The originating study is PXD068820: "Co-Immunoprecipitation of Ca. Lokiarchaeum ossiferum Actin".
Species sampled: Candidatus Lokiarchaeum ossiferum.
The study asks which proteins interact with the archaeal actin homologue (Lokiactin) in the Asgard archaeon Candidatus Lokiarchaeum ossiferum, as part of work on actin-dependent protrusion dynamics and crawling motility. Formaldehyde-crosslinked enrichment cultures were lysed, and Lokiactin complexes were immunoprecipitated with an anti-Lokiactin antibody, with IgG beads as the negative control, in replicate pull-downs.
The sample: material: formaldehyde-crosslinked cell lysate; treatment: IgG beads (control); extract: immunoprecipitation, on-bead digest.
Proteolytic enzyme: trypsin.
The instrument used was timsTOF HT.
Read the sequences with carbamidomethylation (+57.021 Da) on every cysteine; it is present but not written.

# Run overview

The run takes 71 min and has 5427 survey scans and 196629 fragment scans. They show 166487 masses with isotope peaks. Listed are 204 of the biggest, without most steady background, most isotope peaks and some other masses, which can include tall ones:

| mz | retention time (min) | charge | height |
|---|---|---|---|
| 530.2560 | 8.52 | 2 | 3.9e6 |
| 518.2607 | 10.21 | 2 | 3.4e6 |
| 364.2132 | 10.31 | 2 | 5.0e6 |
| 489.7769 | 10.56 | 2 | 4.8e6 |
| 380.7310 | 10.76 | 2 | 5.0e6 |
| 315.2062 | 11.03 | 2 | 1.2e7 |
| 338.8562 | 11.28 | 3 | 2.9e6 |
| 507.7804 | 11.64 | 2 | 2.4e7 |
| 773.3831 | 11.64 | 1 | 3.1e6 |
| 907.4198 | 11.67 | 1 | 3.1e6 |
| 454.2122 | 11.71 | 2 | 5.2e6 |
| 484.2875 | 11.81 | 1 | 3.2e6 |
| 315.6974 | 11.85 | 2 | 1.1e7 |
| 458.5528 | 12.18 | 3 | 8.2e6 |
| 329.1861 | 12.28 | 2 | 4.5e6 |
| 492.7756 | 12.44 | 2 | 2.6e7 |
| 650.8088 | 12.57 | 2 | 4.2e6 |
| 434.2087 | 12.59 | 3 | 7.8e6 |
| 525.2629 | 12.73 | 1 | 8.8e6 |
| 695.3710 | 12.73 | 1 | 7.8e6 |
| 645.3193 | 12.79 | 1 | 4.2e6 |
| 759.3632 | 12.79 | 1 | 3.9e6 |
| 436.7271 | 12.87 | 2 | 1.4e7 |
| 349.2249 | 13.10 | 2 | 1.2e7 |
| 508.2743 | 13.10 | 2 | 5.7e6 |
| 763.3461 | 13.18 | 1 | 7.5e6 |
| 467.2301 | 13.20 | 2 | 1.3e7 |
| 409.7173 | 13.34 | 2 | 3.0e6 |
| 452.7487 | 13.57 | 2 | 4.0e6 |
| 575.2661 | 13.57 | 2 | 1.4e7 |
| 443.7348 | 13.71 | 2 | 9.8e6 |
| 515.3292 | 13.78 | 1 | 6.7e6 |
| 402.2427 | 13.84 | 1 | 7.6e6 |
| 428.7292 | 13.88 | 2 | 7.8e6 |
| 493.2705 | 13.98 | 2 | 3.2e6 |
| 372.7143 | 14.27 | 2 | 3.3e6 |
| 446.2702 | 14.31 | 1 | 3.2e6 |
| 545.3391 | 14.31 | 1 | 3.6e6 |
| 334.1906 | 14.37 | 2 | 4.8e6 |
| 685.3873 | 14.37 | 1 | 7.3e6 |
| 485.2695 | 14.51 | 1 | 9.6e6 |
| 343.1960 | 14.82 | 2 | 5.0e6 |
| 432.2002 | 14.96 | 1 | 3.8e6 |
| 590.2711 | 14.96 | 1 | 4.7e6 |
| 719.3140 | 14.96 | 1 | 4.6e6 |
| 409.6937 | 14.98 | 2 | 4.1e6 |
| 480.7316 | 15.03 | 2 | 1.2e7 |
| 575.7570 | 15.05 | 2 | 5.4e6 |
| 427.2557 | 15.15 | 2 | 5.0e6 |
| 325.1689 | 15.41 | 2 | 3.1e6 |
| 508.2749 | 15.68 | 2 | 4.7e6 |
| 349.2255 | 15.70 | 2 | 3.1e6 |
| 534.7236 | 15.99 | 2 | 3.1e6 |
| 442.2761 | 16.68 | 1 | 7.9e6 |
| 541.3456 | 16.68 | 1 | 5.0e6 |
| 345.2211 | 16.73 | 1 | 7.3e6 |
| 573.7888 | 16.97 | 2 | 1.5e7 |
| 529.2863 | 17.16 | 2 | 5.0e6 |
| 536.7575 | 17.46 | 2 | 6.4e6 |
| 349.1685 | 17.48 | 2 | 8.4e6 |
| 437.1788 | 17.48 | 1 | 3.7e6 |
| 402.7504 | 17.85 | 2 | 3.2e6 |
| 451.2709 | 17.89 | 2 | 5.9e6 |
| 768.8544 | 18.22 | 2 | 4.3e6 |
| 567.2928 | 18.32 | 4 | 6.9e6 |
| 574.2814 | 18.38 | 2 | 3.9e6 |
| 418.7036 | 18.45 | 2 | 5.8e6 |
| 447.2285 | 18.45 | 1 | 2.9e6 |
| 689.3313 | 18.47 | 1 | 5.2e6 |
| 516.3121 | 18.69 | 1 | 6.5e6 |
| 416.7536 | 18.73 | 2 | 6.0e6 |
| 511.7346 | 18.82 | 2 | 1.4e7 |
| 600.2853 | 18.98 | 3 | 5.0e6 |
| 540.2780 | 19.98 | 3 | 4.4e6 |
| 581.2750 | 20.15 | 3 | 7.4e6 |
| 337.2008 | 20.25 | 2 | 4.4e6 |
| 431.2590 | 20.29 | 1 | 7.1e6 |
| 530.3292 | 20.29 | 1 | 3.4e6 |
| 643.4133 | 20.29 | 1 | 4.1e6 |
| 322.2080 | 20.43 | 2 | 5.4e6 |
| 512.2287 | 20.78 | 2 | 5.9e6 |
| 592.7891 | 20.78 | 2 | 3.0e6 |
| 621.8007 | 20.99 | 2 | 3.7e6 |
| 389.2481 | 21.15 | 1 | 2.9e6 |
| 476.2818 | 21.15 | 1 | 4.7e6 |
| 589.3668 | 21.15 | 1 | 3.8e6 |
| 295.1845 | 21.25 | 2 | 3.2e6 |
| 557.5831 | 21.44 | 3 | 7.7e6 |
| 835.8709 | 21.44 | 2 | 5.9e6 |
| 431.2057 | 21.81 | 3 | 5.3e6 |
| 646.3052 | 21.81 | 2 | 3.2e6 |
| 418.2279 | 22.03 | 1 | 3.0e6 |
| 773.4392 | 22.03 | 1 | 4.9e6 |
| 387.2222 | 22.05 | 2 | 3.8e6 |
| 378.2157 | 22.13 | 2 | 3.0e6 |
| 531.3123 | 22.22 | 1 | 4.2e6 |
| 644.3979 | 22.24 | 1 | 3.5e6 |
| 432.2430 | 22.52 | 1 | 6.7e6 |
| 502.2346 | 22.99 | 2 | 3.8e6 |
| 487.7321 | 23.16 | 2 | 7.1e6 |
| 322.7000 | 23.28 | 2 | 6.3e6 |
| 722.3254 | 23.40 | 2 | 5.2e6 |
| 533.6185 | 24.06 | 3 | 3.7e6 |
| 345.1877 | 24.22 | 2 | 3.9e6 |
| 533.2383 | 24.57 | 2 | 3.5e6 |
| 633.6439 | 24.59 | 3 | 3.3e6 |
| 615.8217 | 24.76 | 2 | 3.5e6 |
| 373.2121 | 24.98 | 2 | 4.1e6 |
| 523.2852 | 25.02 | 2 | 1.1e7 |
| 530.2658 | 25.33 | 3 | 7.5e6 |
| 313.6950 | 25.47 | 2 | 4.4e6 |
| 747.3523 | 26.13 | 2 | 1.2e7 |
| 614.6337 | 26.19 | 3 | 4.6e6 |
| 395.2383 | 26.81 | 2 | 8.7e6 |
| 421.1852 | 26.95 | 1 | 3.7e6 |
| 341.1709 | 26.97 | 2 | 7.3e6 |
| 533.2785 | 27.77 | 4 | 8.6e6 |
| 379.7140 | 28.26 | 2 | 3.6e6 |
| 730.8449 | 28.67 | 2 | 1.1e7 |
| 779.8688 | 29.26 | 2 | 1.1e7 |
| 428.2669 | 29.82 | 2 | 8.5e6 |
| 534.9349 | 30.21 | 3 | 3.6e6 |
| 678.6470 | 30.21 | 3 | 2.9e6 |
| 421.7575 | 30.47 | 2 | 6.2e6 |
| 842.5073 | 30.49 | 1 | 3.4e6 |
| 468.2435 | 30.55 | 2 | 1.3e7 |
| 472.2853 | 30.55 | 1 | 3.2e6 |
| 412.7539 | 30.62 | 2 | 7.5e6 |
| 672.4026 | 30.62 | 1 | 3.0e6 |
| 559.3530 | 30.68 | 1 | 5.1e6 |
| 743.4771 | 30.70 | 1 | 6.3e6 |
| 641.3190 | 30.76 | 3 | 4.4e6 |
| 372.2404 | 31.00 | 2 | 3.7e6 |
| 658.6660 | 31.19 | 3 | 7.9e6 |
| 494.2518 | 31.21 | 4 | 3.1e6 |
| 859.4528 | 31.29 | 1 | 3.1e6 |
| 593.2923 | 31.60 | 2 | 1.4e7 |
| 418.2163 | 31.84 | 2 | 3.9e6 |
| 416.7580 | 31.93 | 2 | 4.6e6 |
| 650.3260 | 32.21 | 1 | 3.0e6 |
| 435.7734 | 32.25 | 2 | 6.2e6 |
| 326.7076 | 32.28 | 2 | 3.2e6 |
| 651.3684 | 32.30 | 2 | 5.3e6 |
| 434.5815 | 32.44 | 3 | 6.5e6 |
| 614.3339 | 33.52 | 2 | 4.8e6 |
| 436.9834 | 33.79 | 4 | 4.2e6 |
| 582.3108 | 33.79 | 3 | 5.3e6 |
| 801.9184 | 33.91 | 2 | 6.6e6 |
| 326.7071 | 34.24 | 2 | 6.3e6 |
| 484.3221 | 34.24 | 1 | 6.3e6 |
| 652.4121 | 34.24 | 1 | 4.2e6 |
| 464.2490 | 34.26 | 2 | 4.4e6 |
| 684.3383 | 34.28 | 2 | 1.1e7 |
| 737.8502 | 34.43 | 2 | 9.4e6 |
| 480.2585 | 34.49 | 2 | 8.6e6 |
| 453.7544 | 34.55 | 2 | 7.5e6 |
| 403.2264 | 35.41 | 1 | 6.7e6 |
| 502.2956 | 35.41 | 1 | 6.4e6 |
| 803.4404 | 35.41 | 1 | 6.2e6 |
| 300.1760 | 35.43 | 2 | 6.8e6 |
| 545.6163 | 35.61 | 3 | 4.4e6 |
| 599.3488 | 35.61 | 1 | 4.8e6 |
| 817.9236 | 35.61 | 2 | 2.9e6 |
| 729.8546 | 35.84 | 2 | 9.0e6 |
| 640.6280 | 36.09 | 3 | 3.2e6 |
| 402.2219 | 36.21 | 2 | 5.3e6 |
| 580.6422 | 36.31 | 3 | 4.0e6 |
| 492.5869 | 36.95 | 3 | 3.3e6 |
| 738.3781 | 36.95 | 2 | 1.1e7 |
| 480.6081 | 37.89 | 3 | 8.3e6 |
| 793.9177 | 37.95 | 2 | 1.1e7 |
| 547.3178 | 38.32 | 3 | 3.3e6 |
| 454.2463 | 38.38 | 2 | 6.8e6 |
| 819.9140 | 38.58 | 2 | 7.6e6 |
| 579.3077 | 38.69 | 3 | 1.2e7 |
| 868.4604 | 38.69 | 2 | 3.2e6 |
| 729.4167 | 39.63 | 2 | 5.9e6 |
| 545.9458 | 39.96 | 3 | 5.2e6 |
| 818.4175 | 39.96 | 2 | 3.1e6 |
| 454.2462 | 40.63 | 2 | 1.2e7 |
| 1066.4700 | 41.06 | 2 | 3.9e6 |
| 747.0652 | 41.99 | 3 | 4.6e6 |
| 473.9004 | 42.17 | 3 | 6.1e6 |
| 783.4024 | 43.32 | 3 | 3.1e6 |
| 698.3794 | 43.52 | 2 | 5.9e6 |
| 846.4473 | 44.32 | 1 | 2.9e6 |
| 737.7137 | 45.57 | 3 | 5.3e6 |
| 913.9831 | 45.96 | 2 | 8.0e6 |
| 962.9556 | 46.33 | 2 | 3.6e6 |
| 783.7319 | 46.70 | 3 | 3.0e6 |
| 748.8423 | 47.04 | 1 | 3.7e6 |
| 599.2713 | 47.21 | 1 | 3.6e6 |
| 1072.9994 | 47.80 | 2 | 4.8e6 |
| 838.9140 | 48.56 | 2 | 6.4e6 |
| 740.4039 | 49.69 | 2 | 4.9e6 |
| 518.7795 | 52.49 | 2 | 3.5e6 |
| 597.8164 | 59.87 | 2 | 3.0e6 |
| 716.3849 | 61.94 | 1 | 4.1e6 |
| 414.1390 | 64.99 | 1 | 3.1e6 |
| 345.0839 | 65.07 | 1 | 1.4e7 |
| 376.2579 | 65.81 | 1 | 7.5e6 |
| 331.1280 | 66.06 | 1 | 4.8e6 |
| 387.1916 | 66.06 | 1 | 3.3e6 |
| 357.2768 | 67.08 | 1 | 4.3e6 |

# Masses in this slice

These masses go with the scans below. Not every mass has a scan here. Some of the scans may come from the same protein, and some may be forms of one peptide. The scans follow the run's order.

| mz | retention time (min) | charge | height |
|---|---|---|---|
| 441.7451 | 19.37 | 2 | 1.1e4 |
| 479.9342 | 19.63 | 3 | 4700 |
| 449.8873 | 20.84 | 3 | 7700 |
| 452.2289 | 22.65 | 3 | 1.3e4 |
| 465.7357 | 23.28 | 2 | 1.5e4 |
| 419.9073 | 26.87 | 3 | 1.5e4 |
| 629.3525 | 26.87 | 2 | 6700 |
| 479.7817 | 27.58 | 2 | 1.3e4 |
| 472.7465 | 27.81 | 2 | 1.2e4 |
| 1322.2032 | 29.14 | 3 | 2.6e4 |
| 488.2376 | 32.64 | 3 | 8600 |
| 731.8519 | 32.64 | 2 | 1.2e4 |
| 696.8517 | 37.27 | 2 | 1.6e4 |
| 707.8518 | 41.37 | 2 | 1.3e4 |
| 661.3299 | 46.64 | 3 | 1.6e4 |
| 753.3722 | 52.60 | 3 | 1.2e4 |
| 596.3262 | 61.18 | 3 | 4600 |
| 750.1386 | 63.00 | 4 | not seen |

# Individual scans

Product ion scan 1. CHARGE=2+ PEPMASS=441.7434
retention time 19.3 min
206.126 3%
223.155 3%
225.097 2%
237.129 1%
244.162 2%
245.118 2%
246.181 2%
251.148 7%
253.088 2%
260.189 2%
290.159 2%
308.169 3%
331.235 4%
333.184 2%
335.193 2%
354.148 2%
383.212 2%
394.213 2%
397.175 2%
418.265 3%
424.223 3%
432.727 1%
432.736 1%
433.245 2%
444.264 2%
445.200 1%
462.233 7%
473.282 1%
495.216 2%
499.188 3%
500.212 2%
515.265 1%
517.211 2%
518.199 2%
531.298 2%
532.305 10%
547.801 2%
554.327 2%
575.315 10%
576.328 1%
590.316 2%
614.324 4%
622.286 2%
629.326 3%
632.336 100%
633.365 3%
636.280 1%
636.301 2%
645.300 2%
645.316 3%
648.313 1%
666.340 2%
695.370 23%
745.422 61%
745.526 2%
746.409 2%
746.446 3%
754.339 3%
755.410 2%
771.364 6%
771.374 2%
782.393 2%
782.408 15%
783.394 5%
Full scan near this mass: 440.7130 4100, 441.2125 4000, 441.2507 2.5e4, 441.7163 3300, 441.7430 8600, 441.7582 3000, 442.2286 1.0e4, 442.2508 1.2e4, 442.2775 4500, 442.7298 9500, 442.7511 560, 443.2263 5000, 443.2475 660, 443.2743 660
Peak labels:
333.184 → y3
462.233 → y4
575.315 → y5
632.336 → y6
745.422 → y7
251.148 → b2
308.169 → b3
445.200 → y4-NH3
614.324 → y6-H2O
290.159 → b3-H2O
223.155 → a2
432.736 → precursor-H2O²⁺
Likeliest peptide: HLGIEASR
Certainty: very high, 99%
From: DNA-directed RNA polymerase subunit Rpo1C (rpo1C, A0ABY6HP60)

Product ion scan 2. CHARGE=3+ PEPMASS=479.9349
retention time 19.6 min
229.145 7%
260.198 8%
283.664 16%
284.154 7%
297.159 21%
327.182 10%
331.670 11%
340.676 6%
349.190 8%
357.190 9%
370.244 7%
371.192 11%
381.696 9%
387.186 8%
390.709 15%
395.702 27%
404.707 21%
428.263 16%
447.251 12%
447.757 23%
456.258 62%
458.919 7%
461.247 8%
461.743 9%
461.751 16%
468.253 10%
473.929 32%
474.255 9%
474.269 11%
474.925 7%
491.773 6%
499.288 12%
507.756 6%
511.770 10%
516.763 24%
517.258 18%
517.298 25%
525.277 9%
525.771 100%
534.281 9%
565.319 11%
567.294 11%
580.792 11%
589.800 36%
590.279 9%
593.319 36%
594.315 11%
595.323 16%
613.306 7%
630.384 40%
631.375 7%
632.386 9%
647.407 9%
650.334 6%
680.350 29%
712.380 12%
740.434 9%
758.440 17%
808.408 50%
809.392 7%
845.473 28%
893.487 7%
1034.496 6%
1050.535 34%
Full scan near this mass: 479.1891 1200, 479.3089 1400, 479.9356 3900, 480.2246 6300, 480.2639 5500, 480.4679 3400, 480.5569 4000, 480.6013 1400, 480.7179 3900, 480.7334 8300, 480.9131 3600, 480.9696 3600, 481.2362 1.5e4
Peak labels:
260.198 → y2
517.298 → y4
630.384 → y5
758.440 → y6
845.473 → y7
491.773 → y8²⁺
357.190 → b3
456.258 → b4
593.319 → b5
297.159 → b5²⁺
680.350 → b6
340.676 → b6²⁺
808.408 → b7
404.707 → b7²⁺
461.247 → b8²⁺
1050.535 → b9
525.771 → b9²⁺
589.800 → b10²⁺
370.244 → y3-H2O
499.288 → y4-H2O
740.434 → y6-H2O
331.670 → b6-H2O²⁺
395.702 → b7-H2O²⁺
516.763 → b9-H2O²⁺
517.258 → b9-NH3²⁺
580.792 → b10-H2O²⁺
428.263 → a4
565.319 → a5
473.929 → precursor-H2O³⁺
474.255 → precursor-NH3³⁺
371.192 → int(QIE)
Likeliest peptide: AREVHSQIEQIK
Certainty: very high, 99%
From: DNA-directed RNA polymerase subunit Rpo1C (rpo1C, A0ABY6HP60)

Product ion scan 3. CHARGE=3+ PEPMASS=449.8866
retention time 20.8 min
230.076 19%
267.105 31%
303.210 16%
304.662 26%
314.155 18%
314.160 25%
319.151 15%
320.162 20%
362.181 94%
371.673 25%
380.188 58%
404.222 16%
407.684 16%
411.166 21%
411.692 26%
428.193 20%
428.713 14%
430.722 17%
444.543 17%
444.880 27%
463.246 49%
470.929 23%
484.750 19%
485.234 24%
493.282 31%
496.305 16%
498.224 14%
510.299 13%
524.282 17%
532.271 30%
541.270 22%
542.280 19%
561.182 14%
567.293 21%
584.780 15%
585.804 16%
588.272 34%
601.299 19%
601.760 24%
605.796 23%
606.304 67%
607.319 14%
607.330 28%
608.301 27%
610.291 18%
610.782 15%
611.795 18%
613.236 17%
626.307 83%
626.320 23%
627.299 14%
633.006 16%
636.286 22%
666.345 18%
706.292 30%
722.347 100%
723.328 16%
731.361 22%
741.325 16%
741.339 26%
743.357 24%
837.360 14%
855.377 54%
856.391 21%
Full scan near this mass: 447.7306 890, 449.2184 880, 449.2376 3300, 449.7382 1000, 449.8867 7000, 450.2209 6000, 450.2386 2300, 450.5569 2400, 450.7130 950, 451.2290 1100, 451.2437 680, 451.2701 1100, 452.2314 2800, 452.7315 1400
Peak labels:
303.210 → y2
463.246 → y3
626.307 → y4
741.339 → y5
855.377 → y6
428.193 → y6²⁺
541.270 → y8²⁺
605.796 → y9²⁺
267.105 → b2
380.188 → b3
493.282 → b4
607.319 → b5
722.347 → b6
608.301 → y4-H2O
723.328 → y5-H2O
837.360 → y6-H2O
532.271 → y8-H2O²⁺
362.181 → b3-H2O
230.076 → int(ND)
Likeliest peptide: HEILNDYCRK
Certainty: very high, 99%
From: Serine aminopeptidase S33 domain-containing protein (NEF87_003948, A0ABY6HVW9)

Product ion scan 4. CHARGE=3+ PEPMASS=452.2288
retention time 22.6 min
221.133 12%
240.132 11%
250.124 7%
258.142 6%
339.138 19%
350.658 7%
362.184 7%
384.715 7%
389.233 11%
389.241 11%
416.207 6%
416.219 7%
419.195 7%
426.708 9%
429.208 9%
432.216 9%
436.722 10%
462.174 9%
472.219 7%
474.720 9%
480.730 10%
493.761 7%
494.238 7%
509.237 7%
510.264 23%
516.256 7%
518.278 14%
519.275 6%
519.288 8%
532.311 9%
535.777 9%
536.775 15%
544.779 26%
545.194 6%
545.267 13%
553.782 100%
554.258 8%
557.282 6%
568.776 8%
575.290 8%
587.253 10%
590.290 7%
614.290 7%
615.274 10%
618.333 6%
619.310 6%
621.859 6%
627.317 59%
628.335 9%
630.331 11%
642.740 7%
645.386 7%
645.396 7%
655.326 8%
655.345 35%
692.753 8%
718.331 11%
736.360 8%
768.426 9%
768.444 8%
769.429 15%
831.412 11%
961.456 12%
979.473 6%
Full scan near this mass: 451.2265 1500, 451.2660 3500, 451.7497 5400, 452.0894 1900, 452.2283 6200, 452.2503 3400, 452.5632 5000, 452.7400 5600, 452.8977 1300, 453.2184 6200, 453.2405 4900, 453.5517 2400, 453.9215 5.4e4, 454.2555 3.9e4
Peak labels:
389.241 → y3
518.278 → y4
655.345 → y5
768.426 → y6
384.715 → y6²⁺
510.264 → y8²⁺
553.782 → y9²⁺
627.317 → y10²⁺
587.253 → b5
258.142 → y2-H2O
544.779 → y9-H2O²⁺
545.267 → y9-NH3²⁺
474.720 → b8-H2O²⁺
339.138 → int(SNH)
509.237 → int(HEIE)
Likeliest peptide: TFSNHIHEIEK
Certainty: very high, 99%
From: DNA-directed RNA polymerase subunit Rpo1C (rpo1C, A0ABY6HP60)

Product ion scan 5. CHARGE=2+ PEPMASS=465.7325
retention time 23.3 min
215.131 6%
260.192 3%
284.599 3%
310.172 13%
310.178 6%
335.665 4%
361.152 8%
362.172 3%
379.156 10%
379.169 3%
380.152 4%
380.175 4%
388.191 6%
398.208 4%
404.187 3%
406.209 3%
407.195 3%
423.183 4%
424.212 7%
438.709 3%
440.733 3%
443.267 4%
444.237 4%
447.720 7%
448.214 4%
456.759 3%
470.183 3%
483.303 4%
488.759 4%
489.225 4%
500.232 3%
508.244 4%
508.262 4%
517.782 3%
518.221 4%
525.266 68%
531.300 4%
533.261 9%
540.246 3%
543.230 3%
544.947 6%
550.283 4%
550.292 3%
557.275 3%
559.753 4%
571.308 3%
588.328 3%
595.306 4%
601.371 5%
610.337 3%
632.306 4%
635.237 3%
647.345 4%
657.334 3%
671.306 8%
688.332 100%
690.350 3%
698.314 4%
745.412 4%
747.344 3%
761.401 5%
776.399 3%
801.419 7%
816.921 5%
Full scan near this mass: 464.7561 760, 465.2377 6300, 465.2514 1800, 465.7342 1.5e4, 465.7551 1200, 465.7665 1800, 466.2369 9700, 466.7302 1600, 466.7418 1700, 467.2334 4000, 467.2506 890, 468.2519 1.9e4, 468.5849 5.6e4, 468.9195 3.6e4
Peak labels:
310.178 → y2
424.212 → y3
525.266 → y4
688.332 → y5
801.419 → y6
406.209 → y3-H2O
407.195 → y3-NH3
508.244 → y4-NH3
671.306 → y5-NH3
335.665 → y5-H2O²⁺
388.191 → b3-H2O
Likeliest peptide: EIYTNYK
Certainty: very high, 99%
From: DNA-directed RNA polymerase subunit Rpo1C (rpo1C, A0ABY6HP60)

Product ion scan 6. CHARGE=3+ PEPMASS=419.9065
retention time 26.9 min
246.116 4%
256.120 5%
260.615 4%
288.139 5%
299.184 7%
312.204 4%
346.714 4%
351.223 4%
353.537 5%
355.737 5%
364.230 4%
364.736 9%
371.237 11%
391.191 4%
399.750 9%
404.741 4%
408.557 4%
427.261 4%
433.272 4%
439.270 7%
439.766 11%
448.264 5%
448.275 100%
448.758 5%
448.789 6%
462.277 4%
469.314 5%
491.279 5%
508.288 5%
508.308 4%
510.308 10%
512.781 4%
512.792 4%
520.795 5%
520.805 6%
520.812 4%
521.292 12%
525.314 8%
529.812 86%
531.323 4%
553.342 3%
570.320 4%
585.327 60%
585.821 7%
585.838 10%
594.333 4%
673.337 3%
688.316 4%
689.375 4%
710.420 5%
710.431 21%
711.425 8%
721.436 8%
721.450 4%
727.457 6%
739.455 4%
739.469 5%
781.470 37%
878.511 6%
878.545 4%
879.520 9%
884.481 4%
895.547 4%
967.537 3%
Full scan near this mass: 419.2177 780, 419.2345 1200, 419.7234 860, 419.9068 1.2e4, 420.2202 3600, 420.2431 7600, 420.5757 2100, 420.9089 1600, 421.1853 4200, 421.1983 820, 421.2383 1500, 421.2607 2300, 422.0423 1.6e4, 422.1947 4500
Peak labels:
371.237 → y3
727.457 → y6
364.230 → y6²⁺
399.750 → y7²⁺
895.547 → y8
448.275 → y8²⁺
529.812 → y9²⁺
510.308 → y4-NH3
312.204 → y5-NH3²⁺
710.431 → y6-NH3
781.470 → y7-NH3
878.511 → y8-NH3
439.270 → y8-H2O²⁺
439.766 → y8-NH3²⁺
520.805 → y9-H2O²⁺
521.292 → y9-NH3²⁺
585.327 → y10-NH3²⁺
525.314 → int(PASIR)
Likeliest peptide: AQYPASIRPVR
Certainty: very high, 99%
From: F420-non-reducing hydrogenase vhc iron-sulfur subunit D (NEF87_004620, A0ABY6HY36)

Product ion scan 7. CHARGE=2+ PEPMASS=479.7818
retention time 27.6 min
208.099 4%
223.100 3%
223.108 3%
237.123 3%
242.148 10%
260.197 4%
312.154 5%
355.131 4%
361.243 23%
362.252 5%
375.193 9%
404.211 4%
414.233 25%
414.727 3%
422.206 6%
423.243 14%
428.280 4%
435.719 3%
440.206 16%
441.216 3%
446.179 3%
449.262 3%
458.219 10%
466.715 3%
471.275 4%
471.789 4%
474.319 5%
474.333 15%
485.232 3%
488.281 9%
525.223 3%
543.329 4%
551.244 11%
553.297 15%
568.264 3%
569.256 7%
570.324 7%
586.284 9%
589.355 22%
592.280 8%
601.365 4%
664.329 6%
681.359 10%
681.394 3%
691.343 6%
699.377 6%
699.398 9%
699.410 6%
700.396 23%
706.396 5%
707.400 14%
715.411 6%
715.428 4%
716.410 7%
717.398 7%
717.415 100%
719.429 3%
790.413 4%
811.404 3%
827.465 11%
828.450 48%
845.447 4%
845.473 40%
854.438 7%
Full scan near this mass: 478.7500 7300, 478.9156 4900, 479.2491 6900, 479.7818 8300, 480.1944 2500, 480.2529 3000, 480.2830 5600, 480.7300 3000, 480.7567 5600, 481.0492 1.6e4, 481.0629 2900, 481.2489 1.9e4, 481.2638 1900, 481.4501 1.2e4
Peak labels:
260.197 → y2
361.243 → y3
474.333 → y4
589.355 → y5
717.415 → y6
845.473 → y7
423.243 → y7²⁺
242.148 → b2
485.232 → b4
699.377 → b6
699.410 → y6-H2O
700.396 → y6-NH3
827.465 → y7-H2O
828.450 → y7-NH3
414.233 → y7-H2O²⁺
414.727 → y7-NH3²⁺
681.359 → b6-H2O
471.275 → precursor-NH3²⁺
Likeliest peptide: IQQDITIK
Certainty: very high, 99%
From: VWFA domain-containing protein (NEF87_002797, A0ABY6HUH9)

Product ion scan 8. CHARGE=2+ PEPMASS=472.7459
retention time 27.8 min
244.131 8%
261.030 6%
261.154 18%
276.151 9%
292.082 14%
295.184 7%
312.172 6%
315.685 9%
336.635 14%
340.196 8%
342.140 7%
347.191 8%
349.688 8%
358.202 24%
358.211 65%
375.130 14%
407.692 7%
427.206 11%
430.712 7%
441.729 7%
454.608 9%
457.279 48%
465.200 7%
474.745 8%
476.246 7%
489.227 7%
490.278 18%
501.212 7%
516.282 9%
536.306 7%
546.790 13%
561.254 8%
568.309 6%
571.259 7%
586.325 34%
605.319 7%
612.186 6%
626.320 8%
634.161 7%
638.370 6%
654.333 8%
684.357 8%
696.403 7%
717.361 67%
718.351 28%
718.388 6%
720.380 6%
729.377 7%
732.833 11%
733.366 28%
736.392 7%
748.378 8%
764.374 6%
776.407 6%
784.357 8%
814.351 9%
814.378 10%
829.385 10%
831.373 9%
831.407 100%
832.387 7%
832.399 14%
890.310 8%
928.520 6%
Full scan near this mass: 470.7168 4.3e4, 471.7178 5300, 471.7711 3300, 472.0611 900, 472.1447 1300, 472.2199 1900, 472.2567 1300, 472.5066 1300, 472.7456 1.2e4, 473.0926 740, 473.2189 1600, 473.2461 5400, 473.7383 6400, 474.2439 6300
Peak labels:
261.154 → y2
358.211 → y3
457.279 → y4
586.325 → y5
717.361 → y6
831.407 → y7
244.131 → y2-NH3
568.309 → y5-H2O
814.378 → y7-NH3
407.692 → y7-NH3²⁺
Likeliest peptide: INMEVPNK
Certainty: very high, 99%
From: VWFA domain-containing protein (NEF87_002797, A0ABY6HUH9)

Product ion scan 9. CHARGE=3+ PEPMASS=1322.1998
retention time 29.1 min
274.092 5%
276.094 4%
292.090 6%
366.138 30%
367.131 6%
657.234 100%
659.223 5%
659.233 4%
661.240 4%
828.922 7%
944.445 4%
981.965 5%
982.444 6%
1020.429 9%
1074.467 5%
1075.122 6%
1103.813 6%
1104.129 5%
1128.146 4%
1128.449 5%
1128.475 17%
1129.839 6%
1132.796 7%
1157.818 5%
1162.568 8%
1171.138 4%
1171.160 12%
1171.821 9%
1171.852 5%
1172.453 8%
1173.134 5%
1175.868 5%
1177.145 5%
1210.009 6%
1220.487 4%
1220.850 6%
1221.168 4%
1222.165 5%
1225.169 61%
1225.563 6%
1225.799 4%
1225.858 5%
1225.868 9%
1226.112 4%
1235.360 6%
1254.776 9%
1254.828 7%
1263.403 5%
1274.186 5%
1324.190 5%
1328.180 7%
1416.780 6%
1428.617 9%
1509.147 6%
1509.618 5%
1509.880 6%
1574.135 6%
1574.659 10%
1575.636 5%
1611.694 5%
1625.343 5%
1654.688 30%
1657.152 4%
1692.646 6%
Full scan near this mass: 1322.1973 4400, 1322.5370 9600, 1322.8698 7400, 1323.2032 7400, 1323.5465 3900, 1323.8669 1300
Peak labels: none
Likeliest peptide: not identified

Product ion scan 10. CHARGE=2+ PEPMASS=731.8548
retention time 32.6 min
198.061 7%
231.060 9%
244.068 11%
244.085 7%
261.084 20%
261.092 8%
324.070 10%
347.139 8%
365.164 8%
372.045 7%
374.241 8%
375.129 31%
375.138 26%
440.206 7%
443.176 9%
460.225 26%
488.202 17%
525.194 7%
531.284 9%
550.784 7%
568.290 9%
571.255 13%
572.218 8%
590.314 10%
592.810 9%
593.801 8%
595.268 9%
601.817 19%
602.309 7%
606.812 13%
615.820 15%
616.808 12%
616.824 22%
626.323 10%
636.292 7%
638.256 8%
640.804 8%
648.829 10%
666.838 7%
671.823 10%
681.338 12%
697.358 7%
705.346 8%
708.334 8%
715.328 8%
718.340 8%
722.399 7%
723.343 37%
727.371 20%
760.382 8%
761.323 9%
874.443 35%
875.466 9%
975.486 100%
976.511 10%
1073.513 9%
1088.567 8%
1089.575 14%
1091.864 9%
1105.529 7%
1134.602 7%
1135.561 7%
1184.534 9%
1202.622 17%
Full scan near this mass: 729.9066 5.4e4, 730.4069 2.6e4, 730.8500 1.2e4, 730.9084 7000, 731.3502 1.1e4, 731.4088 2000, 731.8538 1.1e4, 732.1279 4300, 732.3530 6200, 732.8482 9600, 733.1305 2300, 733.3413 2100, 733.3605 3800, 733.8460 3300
Peak labels:
374.241 → y4
626.323 → y6
727.371 → y7
874.443 → y8
975.486 → y9
1088.567 → y10
1202.622 → y11
601.817 → y11²⁺
261.092 → b2
375.138 → b3
592.810 → y11-H2O²⁺
571.255 → b5-H2O
347.139 → a3
723.343 → precursor-NH3²⁺
Likeliest peptide: MENITFTDHAGVK
Certainty: very high, 99%
From: Serine aminopeptidase S33 domain-containing protein (NEF87_003948, A0ABY6HVW9)

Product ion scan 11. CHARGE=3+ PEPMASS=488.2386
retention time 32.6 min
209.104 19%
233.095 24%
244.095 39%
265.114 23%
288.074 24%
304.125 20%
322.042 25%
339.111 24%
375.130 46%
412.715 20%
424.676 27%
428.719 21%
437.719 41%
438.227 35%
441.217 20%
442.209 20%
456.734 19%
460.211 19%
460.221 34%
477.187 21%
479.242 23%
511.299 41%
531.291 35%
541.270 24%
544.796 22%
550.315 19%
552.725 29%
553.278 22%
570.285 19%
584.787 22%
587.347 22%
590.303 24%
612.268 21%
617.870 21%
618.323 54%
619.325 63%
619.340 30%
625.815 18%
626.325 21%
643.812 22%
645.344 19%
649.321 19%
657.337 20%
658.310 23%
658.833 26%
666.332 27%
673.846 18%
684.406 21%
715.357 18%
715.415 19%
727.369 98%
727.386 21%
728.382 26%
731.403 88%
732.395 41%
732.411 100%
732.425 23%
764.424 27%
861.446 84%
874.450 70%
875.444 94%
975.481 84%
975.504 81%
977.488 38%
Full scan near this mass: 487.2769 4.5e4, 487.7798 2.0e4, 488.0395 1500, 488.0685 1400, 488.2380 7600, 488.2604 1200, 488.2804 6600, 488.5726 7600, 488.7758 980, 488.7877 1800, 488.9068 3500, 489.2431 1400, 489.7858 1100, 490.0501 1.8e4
The same neutral mass as scan 10, in a different charge state and at about the same time. The peaks in common include scan 10's b3, y6, y7, y8 and y9.
Peak labels:
511.299 → y5
626.325 → y6
727.369 → y7
874.450 → y8
437.719 → y8²⁺
975.481 → y9
544.796 → y10²⁺
666.332 → y12²⁺
375.130 → b3
428.719 → y8-H2O²⁺
479.242 → y9-H2O²⁺
657.337 → y12-H2O²⁺
233.095 → a2
Likeliest peptide: MENITFTDHAGVK
Certainty: very high, 99%
From: Serine aminopeptidase S33 domain-containing protein (NEF87_003948, A0ABY6HVW9)

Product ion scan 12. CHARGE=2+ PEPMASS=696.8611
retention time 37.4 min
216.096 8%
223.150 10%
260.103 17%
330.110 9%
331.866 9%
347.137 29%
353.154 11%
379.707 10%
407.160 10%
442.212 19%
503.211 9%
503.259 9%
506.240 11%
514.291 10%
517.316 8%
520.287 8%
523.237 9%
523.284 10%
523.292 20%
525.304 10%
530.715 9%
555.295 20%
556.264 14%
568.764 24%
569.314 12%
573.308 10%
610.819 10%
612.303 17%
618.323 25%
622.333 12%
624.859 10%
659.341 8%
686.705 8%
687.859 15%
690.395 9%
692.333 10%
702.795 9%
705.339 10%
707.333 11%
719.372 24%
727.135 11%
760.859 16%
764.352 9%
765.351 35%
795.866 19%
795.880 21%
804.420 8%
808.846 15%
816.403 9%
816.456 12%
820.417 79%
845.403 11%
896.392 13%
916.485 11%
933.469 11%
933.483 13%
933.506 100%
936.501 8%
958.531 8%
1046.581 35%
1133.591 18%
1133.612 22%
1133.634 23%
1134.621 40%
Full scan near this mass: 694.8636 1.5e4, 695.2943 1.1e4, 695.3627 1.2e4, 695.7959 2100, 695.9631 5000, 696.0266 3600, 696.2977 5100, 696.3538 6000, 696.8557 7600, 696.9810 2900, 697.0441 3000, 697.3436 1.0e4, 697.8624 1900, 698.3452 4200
Peak labels:
618.323 → y6
719.372 → y7
820.417 → y8
933.506 → y9
1046.581 → y10
1133.612 → y11
260.103 → b2
347.137 → b3
573.308 → b5
916.485 → y9-NH3
622.333 → y12-H2O²⁺
330.110 → b3-NH3
442.212 → b4-H2O
555.295 → b5-H2O
687.859 → precursor-H2O²⁺
216.096 → int(QS)
Likeliest peptide: MQSIITTGESVAR
Certainty: very high, 99%
From: Uncharacterized protein (NEF87_000083, A0ABY6HJW5)

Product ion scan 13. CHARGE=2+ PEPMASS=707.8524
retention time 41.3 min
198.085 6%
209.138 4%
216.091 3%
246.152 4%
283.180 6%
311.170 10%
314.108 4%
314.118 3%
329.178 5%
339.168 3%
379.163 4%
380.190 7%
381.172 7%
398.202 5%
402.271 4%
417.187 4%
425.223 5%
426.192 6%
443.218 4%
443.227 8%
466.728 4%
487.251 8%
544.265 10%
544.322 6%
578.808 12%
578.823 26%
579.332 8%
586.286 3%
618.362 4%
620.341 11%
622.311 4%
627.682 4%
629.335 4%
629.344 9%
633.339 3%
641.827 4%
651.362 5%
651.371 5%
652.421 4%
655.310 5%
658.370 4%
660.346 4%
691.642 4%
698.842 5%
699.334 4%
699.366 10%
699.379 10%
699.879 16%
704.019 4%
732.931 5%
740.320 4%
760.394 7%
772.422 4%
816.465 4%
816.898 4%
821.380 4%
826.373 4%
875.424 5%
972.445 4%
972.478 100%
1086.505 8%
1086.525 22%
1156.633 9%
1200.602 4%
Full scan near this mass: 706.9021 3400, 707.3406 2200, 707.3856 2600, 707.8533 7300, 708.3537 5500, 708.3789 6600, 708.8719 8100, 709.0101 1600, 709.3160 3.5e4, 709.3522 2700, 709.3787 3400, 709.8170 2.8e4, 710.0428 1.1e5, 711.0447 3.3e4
Peak labels:
402.271 → y4
760.394 → y7
875.424 → y8
972.478 → y9
1086.525 → y10
329.178 → b4
443.227 → b5
655.310 → b7
198.085 → b3-H2O
311.170 → b4-H2O
425.223 → b5-H2O
426.192 → b5-NH3
698.842 → precursor-H2O²⁺
699.334 → precursor-NH3²⁺
Likeliest peptide: AGSLNPDGWDGVVK
Certainty: high, 90%
From: Serine aminopeptidase S33 domain-containing protein (NEF87_003948, A0ABY6HVW9)

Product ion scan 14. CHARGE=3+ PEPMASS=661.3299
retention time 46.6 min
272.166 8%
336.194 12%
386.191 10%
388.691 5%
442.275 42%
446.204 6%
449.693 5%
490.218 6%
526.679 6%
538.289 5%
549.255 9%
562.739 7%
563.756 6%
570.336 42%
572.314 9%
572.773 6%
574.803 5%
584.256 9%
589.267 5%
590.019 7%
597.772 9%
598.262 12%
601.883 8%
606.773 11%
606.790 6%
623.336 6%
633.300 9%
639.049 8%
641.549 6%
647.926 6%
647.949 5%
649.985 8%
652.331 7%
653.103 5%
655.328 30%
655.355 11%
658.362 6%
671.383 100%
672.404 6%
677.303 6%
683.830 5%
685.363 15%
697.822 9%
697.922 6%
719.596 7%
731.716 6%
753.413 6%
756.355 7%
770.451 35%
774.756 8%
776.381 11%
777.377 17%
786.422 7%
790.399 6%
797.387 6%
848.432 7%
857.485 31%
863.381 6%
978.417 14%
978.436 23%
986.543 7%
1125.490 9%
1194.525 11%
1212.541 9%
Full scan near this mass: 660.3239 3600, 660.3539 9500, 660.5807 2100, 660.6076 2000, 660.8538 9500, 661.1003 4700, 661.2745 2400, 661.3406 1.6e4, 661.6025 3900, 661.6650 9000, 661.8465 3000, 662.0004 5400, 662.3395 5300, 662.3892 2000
Peak labels:
272.166 → y2
442.275 → y4
570.336 → y5
671.383 → y6
336.194 → y6²⁺
770.451 → y7
857.485 → y8
549.255 → b4
677.303 → b6
776.381 → b7
388.691 → b7²⁺
978.436 → b9
1125.490 → b10
1212.541 → b11
606.773 → b11²⁺
753.413 → y7-NH3
986.543 → y9-H2O
790.399 → y15-NH3²⁺
1194.525 → b11-H2O
597.772 → b11-H2O²⁺
697.822 → b13-H2O²⁺
655.328 → precursor-H2O³⁺
Likeliest peptide: TFHYAGVSDFSVTQGLPR
Certainty: very high, 99%
From: DNA-directed RNA polymerase subunit Rpo1C (rpo1C, A0ABY6HP60)

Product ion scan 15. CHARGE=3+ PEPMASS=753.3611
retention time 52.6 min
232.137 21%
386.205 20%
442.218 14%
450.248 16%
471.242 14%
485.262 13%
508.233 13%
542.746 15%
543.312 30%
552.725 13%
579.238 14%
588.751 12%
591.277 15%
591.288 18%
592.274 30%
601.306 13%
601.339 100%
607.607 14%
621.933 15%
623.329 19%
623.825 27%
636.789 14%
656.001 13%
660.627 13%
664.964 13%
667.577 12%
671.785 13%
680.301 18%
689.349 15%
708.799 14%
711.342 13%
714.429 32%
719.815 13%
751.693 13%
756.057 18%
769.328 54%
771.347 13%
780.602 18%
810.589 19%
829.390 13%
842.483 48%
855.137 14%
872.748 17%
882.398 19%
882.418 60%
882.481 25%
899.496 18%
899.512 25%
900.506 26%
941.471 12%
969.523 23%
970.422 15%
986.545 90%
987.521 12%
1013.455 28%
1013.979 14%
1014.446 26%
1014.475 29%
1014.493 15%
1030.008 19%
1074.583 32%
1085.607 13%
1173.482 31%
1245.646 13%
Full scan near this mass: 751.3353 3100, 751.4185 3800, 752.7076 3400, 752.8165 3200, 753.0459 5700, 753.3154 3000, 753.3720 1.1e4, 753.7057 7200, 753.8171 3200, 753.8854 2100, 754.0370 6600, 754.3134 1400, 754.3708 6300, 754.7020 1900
Peak labels:
232.137 → y2
601.339 → y5
714.429 → y6
842.483 → y7
899.512 → y8
450.248 → y8²⁺
986.545 → y9
1085.607 → y10
543.312 → y10²⁺
1245.646 → y11
623.329 → y11²⁺
769.328 → b7
882.418 → b8
1013.455 → b9
1173.482 → b10
636.789 → b11²⁺
680.301 → b12²⁺
708.799 → b13²⁺
829.390 → b15²⁺
1013.979 → b18²⁺
882.481 → y8-NH3
969.523 → y9-NH3
485.262 → y9-NH3²⁺
671.785 → b12-NH3²⁺
386.205 → int(SGQI)
623.825 → y11²⁺+i
1014.475 → b18²⁺+i
Likeliest peptide: HLNSMADLMCVSGQIQQIGR
Certainty: very high, 99%
From: DNA-directed RNA polymerase subunit Rpo1C (rpo1C, A0ABY6HP60)

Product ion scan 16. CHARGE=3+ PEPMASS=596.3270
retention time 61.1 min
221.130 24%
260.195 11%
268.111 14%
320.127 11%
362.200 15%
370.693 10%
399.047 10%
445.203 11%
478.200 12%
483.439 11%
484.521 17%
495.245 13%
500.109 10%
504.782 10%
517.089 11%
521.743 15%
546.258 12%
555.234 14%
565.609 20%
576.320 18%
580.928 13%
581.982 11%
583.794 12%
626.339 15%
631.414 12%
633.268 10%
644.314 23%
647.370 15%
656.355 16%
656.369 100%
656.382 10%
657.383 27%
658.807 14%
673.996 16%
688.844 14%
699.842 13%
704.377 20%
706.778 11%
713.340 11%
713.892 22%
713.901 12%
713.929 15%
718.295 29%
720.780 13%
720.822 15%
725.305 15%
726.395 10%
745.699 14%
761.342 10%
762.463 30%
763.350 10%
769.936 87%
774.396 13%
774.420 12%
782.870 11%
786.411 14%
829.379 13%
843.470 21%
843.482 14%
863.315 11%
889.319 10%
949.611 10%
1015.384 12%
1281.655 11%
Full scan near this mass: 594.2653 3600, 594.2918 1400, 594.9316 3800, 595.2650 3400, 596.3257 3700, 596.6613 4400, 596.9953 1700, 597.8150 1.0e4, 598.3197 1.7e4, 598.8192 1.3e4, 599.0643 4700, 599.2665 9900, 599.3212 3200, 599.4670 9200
Peak labels:
260.195 → y2
762.463 → y6
656.369 → y11²⁺
769.936 → y13²⁺
843.470 → y14²⁺
362.200 → b3
647.370 → y11-H2O²⁺
704.377 → y12-H2O²⁺
221.130 → a2
478.200 → int(NPEH)
Likeliest peptide: TFLNPEHSVFELIIK
Certainty: high, 90%
From: Sulfide dehydrogenase subunit beta (NEF87_003530, A0ABY6HUQ4)

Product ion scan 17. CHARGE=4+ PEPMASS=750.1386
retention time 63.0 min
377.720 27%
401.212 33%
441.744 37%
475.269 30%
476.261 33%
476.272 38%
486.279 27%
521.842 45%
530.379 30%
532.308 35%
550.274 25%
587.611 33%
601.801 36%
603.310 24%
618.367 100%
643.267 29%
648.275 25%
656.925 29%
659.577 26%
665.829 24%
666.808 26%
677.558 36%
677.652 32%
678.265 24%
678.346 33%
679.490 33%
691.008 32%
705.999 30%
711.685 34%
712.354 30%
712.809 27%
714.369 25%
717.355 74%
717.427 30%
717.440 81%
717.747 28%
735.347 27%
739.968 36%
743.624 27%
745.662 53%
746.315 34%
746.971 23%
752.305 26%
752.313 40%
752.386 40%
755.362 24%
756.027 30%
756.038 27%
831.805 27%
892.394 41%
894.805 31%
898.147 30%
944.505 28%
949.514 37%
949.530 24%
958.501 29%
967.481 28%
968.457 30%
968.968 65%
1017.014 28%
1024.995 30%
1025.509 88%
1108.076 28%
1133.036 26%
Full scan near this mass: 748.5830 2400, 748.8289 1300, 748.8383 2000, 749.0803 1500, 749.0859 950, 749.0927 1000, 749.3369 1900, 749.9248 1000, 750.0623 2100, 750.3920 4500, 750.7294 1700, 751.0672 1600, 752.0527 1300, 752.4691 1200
Peak labels:
618.367 → y6
717.427 → y7
949.514 → y9
475.269 → y9²⁺
401.212 → b7²⁺
550.274 → b14³⁺
968.457 → b17²⁺
1024.995 → b18²⁺
717.355 → b19³⁺
441.744 → b8-H2O²⁺
Likeliest peptide: GERFPLTVADYNREEGTITMVVMAIGK
Certainty: high, 90%
From: Sulfide dehydrogenase subunit beta (NEF87_003530, A0ABY6HUQ4)

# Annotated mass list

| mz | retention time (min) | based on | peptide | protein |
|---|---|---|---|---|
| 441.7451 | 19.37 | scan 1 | HLGIEASR | rpo1C |
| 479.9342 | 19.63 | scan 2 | AREVHSQIEQIK | rpo1C |
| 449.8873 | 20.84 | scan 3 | HEILNDYCRK | Serine aminopeptidase S33 domain-containing protein (A0ABY6HVW9) |
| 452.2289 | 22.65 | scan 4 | TFSNHIHEIEK | rpo1C |
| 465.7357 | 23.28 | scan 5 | EIYTNYK | rpo1C |
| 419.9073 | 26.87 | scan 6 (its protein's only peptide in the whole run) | AQYPASIRPVR | F420-non-reducing hydrogenase vhc iron-sulfur subunit D (A0ABY6HY36) (rests on one peptide) |
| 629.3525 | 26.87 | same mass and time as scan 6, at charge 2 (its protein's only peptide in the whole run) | AQYPASIRPVR | F420-non-reducing hydrogenase vhc iron-sulfur subunit D (A0ABY6HY36) (rests on one peptide) |
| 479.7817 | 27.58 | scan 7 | IQQDITIK | VWFA domain-containing protein (A0ABY6HUH9) |
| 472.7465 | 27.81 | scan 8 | INMEVPNK | VWFA domain-containing protein (A0ABY6HUH9) |
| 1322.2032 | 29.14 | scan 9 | not assigned | - |
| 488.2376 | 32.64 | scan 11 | MENITFTDHAGVK | Serine aminopeptidase S33 domain-containing protein (A0ABY6HVW9) |
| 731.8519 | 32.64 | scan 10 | MENITFTDHAGVK | Serine aminopeptidase S33 domain-containing protein (A0ABY6HVW9) |
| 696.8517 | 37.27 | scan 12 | MQSIITTGESVAR | Uncharacterized protein (A0ABY6HJW5) |
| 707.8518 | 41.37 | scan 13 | AGSLNPDGWDGVVK | Serine aminopeptidase S33 domain-containing protein (A0ABY6HVW9) |
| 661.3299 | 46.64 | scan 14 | TFHYAGVSDFSVTQGLPR | rpo1C |
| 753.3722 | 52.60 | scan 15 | HLNSMADLMCVSGQIQQIGR | rpo1C |
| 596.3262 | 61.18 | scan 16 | TFLNPEHSVFELIIK | Sulfide dehydrogenase subunit beta (A0ABY6HUQ4) |
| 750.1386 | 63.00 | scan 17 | GERFPLTVADYNREEGTITMVVMAIGK | Sulfide dehydrogenase subunit beta (A0ABY6HUQ4) |

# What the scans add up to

- Scans 1, 2, 4, 5, 14 and 15: 6 peptides of DNA-directed RNA polymerase subunit Rpo1C (rpo1C, A0ABY6HP60). These scans cover residues 60-66, 95-112, 143-154, 278-296 and 318-337 of its 416 residues.
- Scans 3, 10, 11 and 13: 3 peptides of Serine aminopeptidase S33 domain-containing protein (NEF87_003948, A0ABY6HVW9). These scans cover residues 1-13, 76-89 and 282-291 of its 305 residues.
- Scans 7 and 8: 2 peptides of VWFA domain-containing protein (NEF87_002797, A0ABY6HUH9). These scans cover residues 303-310 and 325-332 of its 384 residues.
- Scans 16 and 17: 2 peptides of Sulfide dehydrogenase subunit beta (NEF87_003530, A0ABY6HUQ4). These scans cover residues 9-23 and 45-71 of its 299 residues.